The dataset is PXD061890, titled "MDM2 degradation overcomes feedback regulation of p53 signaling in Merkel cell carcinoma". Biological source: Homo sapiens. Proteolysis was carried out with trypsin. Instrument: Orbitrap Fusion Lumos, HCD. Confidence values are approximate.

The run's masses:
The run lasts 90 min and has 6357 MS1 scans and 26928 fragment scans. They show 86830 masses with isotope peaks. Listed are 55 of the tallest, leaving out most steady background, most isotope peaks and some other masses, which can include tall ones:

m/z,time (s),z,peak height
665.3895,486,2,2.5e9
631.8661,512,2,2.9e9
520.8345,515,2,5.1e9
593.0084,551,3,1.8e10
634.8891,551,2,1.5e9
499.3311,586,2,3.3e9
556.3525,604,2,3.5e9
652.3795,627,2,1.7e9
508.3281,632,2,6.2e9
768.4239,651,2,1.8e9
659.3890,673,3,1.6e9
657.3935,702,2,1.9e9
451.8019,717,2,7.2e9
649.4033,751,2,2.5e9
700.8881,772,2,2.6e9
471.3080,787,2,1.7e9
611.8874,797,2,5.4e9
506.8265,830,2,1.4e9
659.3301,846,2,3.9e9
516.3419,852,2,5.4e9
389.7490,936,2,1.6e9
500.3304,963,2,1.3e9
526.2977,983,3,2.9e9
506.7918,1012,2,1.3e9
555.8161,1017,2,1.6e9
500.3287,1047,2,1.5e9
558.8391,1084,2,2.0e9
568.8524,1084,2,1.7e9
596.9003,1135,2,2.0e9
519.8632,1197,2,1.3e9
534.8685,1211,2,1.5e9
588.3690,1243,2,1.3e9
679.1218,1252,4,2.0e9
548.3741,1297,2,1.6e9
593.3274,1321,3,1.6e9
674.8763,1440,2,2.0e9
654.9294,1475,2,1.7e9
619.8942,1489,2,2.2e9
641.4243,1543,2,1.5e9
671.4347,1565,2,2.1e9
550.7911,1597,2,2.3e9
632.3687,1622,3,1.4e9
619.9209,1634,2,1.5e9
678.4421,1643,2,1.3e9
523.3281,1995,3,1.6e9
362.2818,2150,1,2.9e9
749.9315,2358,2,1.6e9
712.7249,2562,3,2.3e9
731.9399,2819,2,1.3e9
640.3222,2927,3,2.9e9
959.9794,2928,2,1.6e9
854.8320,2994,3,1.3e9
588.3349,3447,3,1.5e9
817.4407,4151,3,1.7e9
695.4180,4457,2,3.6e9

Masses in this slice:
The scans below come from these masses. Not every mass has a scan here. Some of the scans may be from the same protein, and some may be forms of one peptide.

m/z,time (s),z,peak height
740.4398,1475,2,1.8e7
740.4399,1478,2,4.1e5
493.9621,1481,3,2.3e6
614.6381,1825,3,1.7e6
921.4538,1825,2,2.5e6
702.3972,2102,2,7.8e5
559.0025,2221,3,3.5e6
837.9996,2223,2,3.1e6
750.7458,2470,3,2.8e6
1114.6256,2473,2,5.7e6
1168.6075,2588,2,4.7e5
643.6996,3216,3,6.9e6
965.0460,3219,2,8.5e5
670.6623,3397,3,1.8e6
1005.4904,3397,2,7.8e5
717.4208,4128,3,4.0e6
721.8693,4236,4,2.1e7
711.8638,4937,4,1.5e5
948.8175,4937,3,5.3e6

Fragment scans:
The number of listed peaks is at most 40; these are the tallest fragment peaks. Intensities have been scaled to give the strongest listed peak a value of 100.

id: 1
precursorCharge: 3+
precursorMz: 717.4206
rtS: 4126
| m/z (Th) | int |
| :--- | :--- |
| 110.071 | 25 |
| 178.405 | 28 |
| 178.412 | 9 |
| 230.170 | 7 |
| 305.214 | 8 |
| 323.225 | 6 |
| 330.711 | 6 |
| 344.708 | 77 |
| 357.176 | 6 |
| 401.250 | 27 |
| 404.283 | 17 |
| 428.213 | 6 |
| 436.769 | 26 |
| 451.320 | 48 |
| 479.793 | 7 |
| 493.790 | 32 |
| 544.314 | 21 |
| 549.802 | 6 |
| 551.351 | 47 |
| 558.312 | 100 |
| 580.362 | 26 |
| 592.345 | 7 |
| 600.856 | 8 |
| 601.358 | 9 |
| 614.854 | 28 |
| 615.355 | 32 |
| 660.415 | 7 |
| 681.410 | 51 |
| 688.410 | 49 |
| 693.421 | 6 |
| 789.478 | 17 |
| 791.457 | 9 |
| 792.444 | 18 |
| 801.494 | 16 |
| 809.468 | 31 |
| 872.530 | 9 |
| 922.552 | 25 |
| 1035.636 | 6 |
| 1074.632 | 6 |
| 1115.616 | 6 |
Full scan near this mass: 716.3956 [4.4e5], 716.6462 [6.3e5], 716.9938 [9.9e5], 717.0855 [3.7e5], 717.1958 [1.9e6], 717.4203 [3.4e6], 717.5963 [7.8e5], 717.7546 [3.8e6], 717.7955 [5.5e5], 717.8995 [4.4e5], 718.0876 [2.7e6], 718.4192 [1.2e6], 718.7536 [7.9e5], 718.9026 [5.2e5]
Possible identities:
  (tmtpro)-VFHIANELLQTEK(tmtpro) 99%
Source protein: FYVE, RhoGEF and PH domain-containing protein 1 (FGD1, P98174)
Identified fragments: 110.071 -> imm H; 305.214 -> cleaved tag; 344.708 -> b3^2; 357.176 -> int(NEL); 401.250 -> b4^2; 404.283 -> b1; 428.213 -> int(IANE); 436.769 -> b5^2; 451.320 -> y1; 493.790 -> b6^2; 549.802 -> b7-NH3^2; 551.351 -> b2; 558.312 -> b7^2; 580.362 -> y2; 614.854 -> b8^2; 615.355 -> b8^2+i; 660.415 -> a3; 681.410 -> y3; 688.410 -> b3; 791.457 -> y4-H2O; 792.444 -> y4-NH3; 801.494 -> b4; 809.468 -> y4; 872.530 -> b5; 922.552 -> y5; 1035.636 -> y6; 1115.616 -> b7

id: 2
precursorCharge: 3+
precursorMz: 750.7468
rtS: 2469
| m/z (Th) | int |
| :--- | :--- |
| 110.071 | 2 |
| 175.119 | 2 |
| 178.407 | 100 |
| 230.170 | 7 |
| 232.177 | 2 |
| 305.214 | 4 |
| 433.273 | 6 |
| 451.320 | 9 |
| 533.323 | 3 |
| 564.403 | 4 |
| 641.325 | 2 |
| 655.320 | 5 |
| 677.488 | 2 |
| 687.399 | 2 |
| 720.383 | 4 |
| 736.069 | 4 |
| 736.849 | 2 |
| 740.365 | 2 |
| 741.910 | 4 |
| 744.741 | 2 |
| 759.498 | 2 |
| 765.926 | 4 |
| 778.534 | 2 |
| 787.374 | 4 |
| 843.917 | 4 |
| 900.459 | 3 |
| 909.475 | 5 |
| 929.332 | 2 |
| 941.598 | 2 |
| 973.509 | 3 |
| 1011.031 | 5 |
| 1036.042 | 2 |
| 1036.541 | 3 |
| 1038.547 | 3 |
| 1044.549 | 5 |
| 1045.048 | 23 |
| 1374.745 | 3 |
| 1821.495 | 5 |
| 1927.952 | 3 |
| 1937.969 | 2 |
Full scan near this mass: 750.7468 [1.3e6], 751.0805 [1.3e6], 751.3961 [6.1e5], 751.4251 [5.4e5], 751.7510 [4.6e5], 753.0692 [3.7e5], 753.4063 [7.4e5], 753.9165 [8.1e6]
Possible identities:
  (tmtpro)-QTGEGVGPQEYTLLK(tmtpro) with a sodium ion in place of a proton (+21.982 Da); the site is not settled 90%
Source protein: Leucine--tRNA ligase, cytoplasmic (LARS1, Q9P2J5)
Identified fragments: 305.214 -> cleaved tag; 433.273 -> b1; 451.320 -> y1; 564.403 -> y2; 677.488 -> y3; 720.383 -> b4; 744.741 -> prec-H2O^3; 765.926 -> y11^2; 778.534 -> y4; 909.475 -> y14^2; 941.598 -> y5; 1374.745 -> y9

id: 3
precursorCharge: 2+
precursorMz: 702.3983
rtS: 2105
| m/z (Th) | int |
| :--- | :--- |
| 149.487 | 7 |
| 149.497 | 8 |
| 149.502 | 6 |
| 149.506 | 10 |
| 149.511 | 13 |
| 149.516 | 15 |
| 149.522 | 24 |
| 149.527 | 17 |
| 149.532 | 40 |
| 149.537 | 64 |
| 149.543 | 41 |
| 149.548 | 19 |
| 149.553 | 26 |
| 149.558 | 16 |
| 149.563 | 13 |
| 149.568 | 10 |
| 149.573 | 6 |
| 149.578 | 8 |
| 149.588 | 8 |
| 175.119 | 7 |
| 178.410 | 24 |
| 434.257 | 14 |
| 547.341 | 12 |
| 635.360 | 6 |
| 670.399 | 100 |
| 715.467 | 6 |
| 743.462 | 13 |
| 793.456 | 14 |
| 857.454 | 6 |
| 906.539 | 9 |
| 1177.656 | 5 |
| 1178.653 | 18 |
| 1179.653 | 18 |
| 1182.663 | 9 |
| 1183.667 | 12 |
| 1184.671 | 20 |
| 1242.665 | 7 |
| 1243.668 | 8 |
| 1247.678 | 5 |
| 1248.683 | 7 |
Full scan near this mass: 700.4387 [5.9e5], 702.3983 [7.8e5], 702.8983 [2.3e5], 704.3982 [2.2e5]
Possible identities:
  (tmtpro)-EIPVPLM(ox)ER 90%
Source protein: FYVE, RhoGEF and PH domain-containing protein 1 (FGD1, P98174)
Identified fragments: 175.119 -> y1; 434.257 -> b1; 547.341 -> b2; 670.399 -> prec-CH4SO^2; 715.467 -> a4; 743.462 -> b4; 793.456 -> y7-CH4SO; 857.454 -> y7; 906.539 -> y8-CH4SO

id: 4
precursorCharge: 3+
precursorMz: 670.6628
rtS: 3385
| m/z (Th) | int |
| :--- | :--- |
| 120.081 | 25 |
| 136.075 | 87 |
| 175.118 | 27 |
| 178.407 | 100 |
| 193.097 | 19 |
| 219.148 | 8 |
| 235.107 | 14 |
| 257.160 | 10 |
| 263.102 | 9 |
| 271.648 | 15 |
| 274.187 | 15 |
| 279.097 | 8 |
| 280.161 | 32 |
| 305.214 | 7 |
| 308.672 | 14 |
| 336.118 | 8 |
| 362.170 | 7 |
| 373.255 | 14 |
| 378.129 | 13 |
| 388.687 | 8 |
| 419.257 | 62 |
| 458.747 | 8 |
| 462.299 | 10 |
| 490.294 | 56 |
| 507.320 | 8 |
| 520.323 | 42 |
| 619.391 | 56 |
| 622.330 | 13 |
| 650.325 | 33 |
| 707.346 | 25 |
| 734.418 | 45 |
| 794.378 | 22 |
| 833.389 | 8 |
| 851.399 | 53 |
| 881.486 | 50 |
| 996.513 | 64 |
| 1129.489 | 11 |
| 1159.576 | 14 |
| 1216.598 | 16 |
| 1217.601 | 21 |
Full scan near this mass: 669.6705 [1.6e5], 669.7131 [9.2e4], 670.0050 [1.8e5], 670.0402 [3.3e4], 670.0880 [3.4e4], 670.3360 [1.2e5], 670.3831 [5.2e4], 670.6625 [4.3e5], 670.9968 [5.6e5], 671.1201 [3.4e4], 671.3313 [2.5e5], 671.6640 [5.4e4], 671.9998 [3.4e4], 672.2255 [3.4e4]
Possible identities:
  (tmtpro)-NAC(cam)GSGYDFDVFVVR 99%
Source protein: NADH dehydrogenase [ubiquinone] flavoprotein 1, mitochondrial (NDUFV1, P49821)
Identified fragments: 120.081 -> imm F; 136.075 -> imm Y; 175.118 -> y1; 235.107 -> int(DF-CO); 257.160 -> y2-NH3; 263.102 -> int(DF); 274.187 -> y2; 279.097 -> int(YD); 305.214 -> cleaved tag; 336.118 -> int(GYD); 362.170 -> int(FDV); 373.255 -> y3; 378.129 -> int(DFD); 419.257 -> b1; 462.299 -> a2; 490.294 -> b2; 520.323 -> y4; 619.391 -> y5; 622.330 -> a3; 650.325 -> b3; 707.346 -> b4; 734.418 -> y6; 794.378 -> b5; 833.389 -> b6-H2O; 851.399 -> b6; 881.486 -> y7; 996.513 -> y8; 1129.489 -> b8; 1159.576 -> y9; 1216.598 -> y10; 1217.601 -> y10+i

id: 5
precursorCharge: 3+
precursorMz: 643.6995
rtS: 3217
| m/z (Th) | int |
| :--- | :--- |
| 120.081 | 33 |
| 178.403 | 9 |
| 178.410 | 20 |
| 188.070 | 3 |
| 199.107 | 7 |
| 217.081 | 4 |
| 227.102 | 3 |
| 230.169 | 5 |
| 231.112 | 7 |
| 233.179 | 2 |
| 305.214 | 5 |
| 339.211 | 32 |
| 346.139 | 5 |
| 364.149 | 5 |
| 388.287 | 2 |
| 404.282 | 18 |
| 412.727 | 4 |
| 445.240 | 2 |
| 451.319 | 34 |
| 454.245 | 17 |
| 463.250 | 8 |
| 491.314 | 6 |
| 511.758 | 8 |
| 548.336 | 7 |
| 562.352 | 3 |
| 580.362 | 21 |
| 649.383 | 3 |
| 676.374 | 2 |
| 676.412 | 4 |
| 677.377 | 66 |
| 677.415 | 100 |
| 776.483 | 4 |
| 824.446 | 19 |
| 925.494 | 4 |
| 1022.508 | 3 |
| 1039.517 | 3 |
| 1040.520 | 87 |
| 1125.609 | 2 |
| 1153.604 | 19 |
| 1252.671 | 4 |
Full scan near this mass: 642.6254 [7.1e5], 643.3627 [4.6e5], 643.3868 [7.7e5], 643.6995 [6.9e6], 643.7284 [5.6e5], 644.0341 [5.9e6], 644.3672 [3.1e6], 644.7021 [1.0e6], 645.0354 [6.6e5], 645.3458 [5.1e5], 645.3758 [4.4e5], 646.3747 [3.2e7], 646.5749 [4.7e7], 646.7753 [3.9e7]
Possible identities:
  (tmtpro)-VSGEFTDLVPEK(tmtpro) 99%
Source protein: Activator of 90 kDa heat shock protein ATPase homolog 1 (AHSA1, O95433)
Identified fragments: 120.081 -> imm F; 199.107 -> int(PE-CO); 217.081 -> int(TD); 227.102 -> int(PE); 305.214 -> cleaved tag; 339.211 -> y3^2; 346.139 -> int(FTD-H2O); 364.149 -> int(FTD); 404.282 -> b1; 451.319 -> y1; 491.314 -> b2; 548.336 -> b3; 562.352 -> y2-H2O; 580.362 -> y2; 649.383 -> a4; 677.377 -> b4; 677.415 -> y3; 776.483 -> y4; 824.446 -> b5; 925.494 -> b6; 1022.508 -> b7-H2O; 1040.520 -> b7; 1125.609 -> a8; 1153.604 -> b8; 1252.671 -> b9

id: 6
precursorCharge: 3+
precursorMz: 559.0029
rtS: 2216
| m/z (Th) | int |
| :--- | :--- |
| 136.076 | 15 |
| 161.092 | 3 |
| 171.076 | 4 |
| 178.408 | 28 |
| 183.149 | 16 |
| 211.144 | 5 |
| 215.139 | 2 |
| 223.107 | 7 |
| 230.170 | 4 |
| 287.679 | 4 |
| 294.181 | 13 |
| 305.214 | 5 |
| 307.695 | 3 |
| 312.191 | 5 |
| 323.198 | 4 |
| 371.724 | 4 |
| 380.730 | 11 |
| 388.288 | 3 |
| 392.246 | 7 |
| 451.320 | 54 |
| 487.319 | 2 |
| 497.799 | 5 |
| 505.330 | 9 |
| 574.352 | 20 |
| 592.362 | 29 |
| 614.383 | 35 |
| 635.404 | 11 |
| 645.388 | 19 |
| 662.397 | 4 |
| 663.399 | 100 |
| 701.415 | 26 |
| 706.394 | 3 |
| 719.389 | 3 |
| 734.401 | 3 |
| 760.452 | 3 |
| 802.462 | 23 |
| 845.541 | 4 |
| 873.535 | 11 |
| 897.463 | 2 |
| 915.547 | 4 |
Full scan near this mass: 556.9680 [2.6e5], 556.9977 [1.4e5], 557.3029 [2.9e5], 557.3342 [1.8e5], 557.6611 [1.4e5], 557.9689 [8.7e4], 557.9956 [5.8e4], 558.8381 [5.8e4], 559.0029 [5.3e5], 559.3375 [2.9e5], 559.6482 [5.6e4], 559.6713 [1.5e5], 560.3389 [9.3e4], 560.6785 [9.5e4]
Possible identities:
  (tmtpro)-SLSAPLTSYK(tmtpro) 99%
Source protein: Leucine--tRNA ligase, cytoplasmic (LARS1, Q9P2J5)
Identified fragments: 136.076 -> imm Y; 183.149 -> int(PL-CO); 211.144 -> int(PL); 215.139 -> int(LT); 294.181 -> int(PLT-H2O); 305.214 -> cleaved tag; 307.695 -> y2^2; 312.191 -> int(PLT); 392.246 -> b1; 451.320 -> y1; 487.319 -> b2-H2O; 497.799 -> y6-H2O^2; 505.330 -> b2; 574.352 -> b3-H2O; 592.362 -> b3; 614.383 -> y2; 635.404 -> a4; 645.388 -> b4-H2O; 663.399 -> b4; 701.415 -> y3; 760.452 -> b5; 802.462 -> y4; 845.541 -> a6; 873.535 -> b6; 915.547 -> y5

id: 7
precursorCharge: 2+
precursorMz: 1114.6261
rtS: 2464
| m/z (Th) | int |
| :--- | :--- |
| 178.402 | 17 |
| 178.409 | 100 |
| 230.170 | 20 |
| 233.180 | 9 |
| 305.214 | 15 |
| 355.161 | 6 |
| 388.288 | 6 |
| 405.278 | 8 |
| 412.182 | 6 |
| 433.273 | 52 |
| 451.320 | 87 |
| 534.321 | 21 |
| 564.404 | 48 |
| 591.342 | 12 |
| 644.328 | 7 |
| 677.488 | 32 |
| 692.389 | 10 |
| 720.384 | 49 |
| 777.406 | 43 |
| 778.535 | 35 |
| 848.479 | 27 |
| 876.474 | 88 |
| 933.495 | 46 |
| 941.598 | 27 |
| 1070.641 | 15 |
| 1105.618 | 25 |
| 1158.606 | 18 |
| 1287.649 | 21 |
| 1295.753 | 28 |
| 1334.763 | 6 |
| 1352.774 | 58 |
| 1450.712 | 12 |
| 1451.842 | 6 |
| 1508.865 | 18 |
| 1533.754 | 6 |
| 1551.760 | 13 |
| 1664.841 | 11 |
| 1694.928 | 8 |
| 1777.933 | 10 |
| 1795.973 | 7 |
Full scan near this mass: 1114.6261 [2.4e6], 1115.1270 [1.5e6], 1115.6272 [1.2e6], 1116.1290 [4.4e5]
Relative to scan 2, the neutral mass is about 21.98 Da lighter. The peaks in common include scan 2's b1, b4, y1, y2, y3, y4 and y5. Moved by the same mass: that scan's y9 to 1352.774.
Possible identities:
  (tmtpro)-QTGEGVGPQEYTLLK(tmtpro) 99%
Source protein: Leucine--tRNA ligase, cytoplasmic (LARS1, Q9P2J5)
Identified fragments: 305.214 -> cleaved tag; 355.161 -> int(PQE); 405.278 -> a1; 412.182 -> int(GPQE); 433.273 -> b1; 451.320 -> y1; 534.321 -> b2; 564.404 -> y2; 591.342 -> b3; 677.488 -> y3; 692.389 -> a4; 720.384 -> b4; 777.406 -> b5; 778.535 -> y4; 848.479 -> a6; 876.474 -> b6; 933.495 -> b7; 941.598 -> y5; 1070.641 -> y6; 1105.618 -> prec-H2O^2; 1158.606 -> b9; 1287.649 -> b10; 1295.753 -> y8; 1334.763 -> y9-H2O; 1352.774 -> y9; 1450.712 -> b11; 1451.842 -> y10; 1508.865 -> y11; 1533.754 -> b12-H2O; 1551.760 -> b12; 1664.841 -> b13; 1694.928 -> y13; 1777.933 -> b14; 1795.973 -> y14

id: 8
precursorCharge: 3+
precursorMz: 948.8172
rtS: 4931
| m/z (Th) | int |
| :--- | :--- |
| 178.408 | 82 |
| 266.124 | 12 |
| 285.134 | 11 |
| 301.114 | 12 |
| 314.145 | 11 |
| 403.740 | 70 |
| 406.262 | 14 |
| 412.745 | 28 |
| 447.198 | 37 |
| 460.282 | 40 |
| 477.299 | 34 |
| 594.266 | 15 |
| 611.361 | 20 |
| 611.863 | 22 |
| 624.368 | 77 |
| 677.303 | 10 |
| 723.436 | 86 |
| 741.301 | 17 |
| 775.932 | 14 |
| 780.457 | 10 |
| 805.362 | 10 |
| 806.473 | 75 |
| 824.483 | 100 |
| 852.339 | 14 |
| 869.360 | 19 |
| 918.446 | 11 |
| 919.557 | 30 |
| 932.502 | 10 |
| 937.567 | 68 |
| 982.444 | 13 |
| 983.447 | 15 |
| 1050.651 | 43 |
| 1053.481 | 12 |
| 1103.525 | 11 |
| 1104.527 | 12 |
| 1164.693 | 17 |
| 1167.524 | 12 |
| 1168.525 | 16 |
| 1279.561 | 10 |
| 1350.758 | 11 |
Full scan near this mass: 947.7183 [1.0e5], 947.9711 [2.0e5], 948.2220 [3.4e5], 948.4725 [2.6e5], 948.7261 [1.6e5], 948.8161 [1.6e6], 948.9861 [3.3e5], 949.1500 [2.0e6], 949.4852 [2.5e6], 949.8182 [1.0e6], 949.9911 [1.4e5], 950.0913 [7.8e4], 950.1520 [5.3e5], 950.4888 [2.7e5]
Possible identities:
  (tmtpro)-TAFVTLLNGEQAQNAIQM(ox)FHQY 99%
Source protein: Ribonucleoprotein PTB-binding 2 (RAVER2, Q9HCJ3)
Identified fragments: 266.124 -> int(HQ); 285.134 -> int(FH); 301.114 -> int(NGE); 314.145 -> int(AQN); 406.262 -> b1; 447.198 -> y3; 477.299 -> b2; 594.266 -> y4; 624.368 -> b3; 677.303 -> y5-CH4SO; 723.436 -> b4; 741.301 -> y5; 805.362 -> y6-CH4SO; 806.473 -> b5-H2O; 824.483 -> b5; 852.339 -> y6-NH3; 869.360 -> y6; 918.446 -> y7-CH4SO; 919.557 -> b6-H2O; 937.567 -> b6; 982.444 -> y7; 983.447 -> y7+i; 1050.651 -> b7; 1053.481 -> y8; 1103.525 -> y9-CH4SO; 1104.527 -> y9-CH4SO+i; 1164.693 -> b8; 1167.524 -> y9; 1168.525 -> y9+i; 1350.758 -> b10

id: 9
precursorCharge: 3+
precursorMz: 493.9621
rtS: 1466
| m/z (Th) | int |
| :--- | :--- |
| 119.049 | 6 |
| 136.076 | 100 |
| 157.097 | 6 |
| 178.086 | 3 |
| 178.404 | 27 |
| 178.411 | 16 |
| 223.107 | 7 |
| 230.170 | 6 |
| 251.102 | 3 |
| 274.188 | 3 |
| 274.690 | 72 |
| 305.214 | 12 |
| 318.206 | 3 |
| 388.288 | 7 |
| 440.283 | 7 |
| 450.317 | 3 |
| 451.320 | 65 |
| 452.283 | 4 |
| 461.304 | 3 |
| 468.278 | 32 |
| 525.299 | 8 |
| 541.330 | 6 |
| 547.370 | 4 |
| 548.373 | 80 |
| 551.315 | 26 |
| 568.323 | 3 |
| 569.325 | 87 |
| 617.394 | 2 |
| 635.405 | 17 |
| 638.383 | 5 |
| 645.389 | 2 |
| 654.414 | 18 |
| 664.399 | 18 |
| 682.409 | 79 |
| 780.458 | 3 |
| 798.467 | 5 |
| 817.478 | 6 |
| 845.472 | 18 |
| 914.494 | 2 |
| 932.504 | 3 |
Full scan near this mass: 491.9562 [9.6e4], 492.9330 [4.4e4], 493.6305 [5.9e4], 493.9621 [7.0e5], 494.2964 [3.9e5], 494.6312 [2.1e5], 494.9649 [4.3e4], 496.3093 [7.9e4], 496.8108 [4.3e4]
Possible identities:
  (tmtpro)-YTIYSPK(tmtpro) 99%
Source protein: Leucine--tRNA ligase, cytoplasmic (LARS1, Q9P2J5)
Identified fragments: 136.076 -> imm Y; 223.107 -> int(YS-CO); 251.102 -> int(YS); 274.690 -> y2^2; 305.214 -> cleaved tag; 318.206 -> y3^2; 440.283 -> a1; 451.320 -> y1; 468.278 -> b1; 541.330 -> a2; 548.373 -> y2; 551.315 -> b2-H2O; 569.325 -> b2; 617.394 -> y3-H2O; 635.405 -> y3; 654.414 -> a3; 664.399 -> b3-H2O; 682.409 -> b3; 780.458 -> y4-H2O; 798.467 -> y4; 817.478 -> a4; 845.472 -> b4; 914.494 -> b5-H2O; 932.504 -> b5

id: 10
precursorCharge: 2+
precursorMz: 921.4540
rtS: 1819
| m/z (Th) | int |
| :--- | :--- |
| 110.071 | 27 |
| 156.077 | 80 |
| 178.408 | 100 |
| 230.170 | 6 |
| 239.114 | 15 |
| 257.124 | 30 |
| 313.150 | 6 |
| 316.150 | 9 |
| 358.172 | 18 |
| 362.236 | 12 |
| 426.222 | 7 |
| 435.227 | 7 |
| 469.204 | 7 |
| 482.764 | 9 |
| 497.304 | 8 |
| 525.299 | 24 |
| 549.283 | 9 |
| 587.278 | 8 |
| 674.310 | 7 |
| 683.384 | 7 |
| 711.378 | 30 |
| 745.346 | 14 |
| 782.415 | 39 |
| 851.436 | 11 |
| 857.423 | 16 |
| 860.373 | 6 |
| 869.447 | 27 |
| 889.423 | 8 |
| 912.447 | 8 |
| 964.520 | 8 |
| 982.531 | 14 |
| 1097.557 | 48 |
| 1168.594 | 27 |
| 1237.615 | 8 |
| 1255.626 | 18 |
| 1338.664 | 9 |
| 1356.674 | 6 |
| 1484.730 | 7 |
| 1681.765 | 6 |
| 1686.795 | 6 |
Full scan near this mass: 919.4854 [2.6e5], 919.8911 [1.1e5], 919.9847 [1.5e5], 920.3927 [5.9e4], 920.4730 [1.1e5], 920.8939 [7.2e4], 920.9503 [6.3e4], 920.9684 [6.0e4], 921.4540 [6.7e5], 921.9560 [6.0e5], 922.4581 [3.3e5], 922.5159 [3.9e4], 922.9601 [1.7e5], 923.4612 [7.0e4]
Possible identities:
  (tmtpro)-GYWASLDASTQTTH 99%
Source protein: Poly(rC)-binding protein 1 (PCBP1, Q15365)
Identified fragments: 110.071 -> imm H; 156.077 -> y1; 239.114 -> y2-H2O; 257.124 -> y2; 316.150 -> int(SLD); 358.172 -> y3; 362.236 -> b1; 469.204 -> y4-NH3; 497.304 -> a2; 525.299 -> b2; 587.278 -> y5; 674.310 -> y6; 683.384 -> a3; 711.378 -> b3; 745.346 -> y7; 782.415 -> b4; 851.436 -> b5-H2O; 860.373 -> y8; 869.447 -> b5; 912.447 -> prec-H2O^2; 964.520 -> b6-H2O; 982.531 -> b6; 1097.557 -> b7; 1168.594 -> b8; 1237.615 -> b9-H2O; 1255.626 -> b9; 1338.664 -> b10-H2O; 1356.674 -> b10; 1484.730 -> b11

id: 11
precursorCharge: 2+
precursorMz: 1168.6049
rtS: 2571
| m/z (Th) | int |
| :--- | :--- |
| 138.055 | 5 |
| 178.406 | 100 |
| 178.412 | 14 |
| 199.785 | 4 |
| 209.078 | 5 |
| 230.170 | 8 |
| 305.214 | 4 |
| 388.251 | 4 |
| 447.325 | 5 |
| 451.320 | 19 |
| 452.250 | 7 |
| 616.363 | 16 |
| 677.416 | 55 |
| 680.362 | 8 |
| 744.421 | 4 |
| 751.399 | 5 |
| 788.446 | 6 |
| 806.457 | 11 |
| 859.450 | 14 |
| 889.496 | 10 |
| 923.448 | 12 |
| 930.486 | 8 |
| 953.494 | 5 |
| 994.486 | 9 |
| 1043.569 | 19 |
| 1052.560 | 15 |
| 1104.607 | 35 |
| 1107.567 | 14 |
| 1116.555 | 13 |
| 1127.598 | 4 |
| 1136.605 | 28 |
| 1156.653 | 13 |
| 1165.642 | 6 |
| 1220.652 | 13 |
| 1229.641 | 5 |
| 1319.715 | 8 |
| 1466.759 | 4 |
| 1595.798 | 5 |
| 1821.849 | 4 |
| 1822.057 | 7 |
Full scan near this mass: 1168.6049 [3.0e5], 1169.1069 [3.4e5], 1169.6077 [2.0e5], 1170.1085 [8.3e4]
Possible identities:
  (tmtpro)-M(ox)IDAGDALIYM(ox)EPEK(tmtpro) 99%
Source protein: Leucine--tRNA ligase, cytoplasmic (LARS1, Q9P2J5)
Identified fragments: 305.214 -> cleaved tag; 451.320 -> y1; 452.250 -> b1; 616.363 -> b3-CH4SO; 677.416 -> y3; 680.362 -> b3; 744.421 -> b5-CH4SO; 751.399 -> b4; 788.446 -> y4-H2O; 806.457 -> y4; 859.450 -> b6-CH4SO; 889.496 -> y5-CH4SO; 923.448 -> b6; 930.486 -> b7-CH4SO; 953.494 -> y5; 994.486 -> b7; 1043.569 -> b8-CH4SO; 1052.560 -> y6-CH4SO; 1107.567 -> b8; 1116.555 -> y6; 1136.605 -> prec-CH4SO^2; 1156.653 -> b9-CH4SO; 1165.642 -> y7-CH4SO; 1220.652 -> b9; 1229.641 -> y7; 1319.715 -> b10-CH4SO; 1466.759 -> b11-CH4SO; 1595.798 -> b12-CH4SO

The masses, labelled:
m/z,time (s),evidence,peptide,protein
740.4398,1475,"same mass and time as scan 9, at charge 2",(tmtpro)-YTIYSPK(tmtpro),LARS1
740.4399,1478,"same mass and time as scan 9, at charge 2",(tmtpro)-YTIYSPK(tmtpro),LARS1
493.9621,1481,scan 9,(tmtpro)-YTIYSPK(tmtpro),LARS1
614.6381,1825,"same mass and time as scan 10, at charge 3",(tmtpro)-GYWASLDASTQTTH,PCBP1
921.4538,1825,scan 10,(tmtpro)-GYWASLDASTQTTH,PCBP1
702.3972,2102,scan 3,(tmtpro)-EIPVPLM(ox)ER,FGD1
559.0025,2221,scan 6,(tmtpro)-SLSAPLTSYK(tmtpro),LARS1
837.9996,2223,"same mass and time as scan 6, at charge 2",(tmtpro)-SLSAPLTSYK(tmtpro),LARS1
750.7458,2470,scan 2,(tmtpro)-QTGEGVGPQEYTLLK(tmtpro) with a sodium ion in place of a proton (+21.982 Da); the site is not settled,LARS1
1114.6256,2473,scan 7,(tmtpro)-QTGEGVGPQEYTLLK(tmtpro),LARS1
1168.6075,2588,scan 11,(tmtpro)-M(ox)IDAGDALIYM(ox)EPEK(tmtpro),LARS1
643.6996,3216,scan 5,(tmtpro)-VSGEFTDLVPEK(tmtpro),AHSA1
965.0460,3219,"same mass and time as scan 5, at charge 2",(tmtpro)-VSGEFTDLVPEK(tmtpro),AHSA1
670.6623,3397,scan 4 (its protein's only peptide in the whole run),(tmtpro)-NAC(cam)GSGYDFDVFVVR,NDUFV1 (rests on one peptide)
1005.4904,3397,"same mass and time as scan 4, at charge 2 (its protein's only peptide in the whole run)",(tmtpro)-NAC(cam)GSGYDFDVFVVR,NDUFV1 (rests on one peptide)
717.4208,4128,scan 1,(tmtpro)-VFHIANELLQTEK(tmtpro),FGD1
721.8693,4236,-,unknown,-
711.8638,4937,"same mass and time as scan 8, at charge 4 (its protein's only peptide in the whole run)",(tmtpro)-TAFVTLLNGEQAQNAIQM(ox)FHQY,RAVER2 (rests on one peptide)
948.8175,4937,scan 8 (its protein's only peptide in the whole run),(tmtpro)-TAFVTLLNGEQAQNAIQM(ox)FHQY,RAVER2 (rests on one peptide)

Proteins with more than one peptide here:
- Scans 1 and 3: 2 peptides of FYVE, RhoGEF and PH domain-containing protein 1 (FGD1, P98174). These scans cover residues 354-362 and 374-386 of its 961 residues.
- Scans 2, 6, 7, 9 and 11: 4 peptides of Leucine--tRNA ligase, cytoplasmic (LARS1, Q9P2J5). These scans cover residues 237-243, 254-268, 361-370 and 498-512 of its 1176 residues.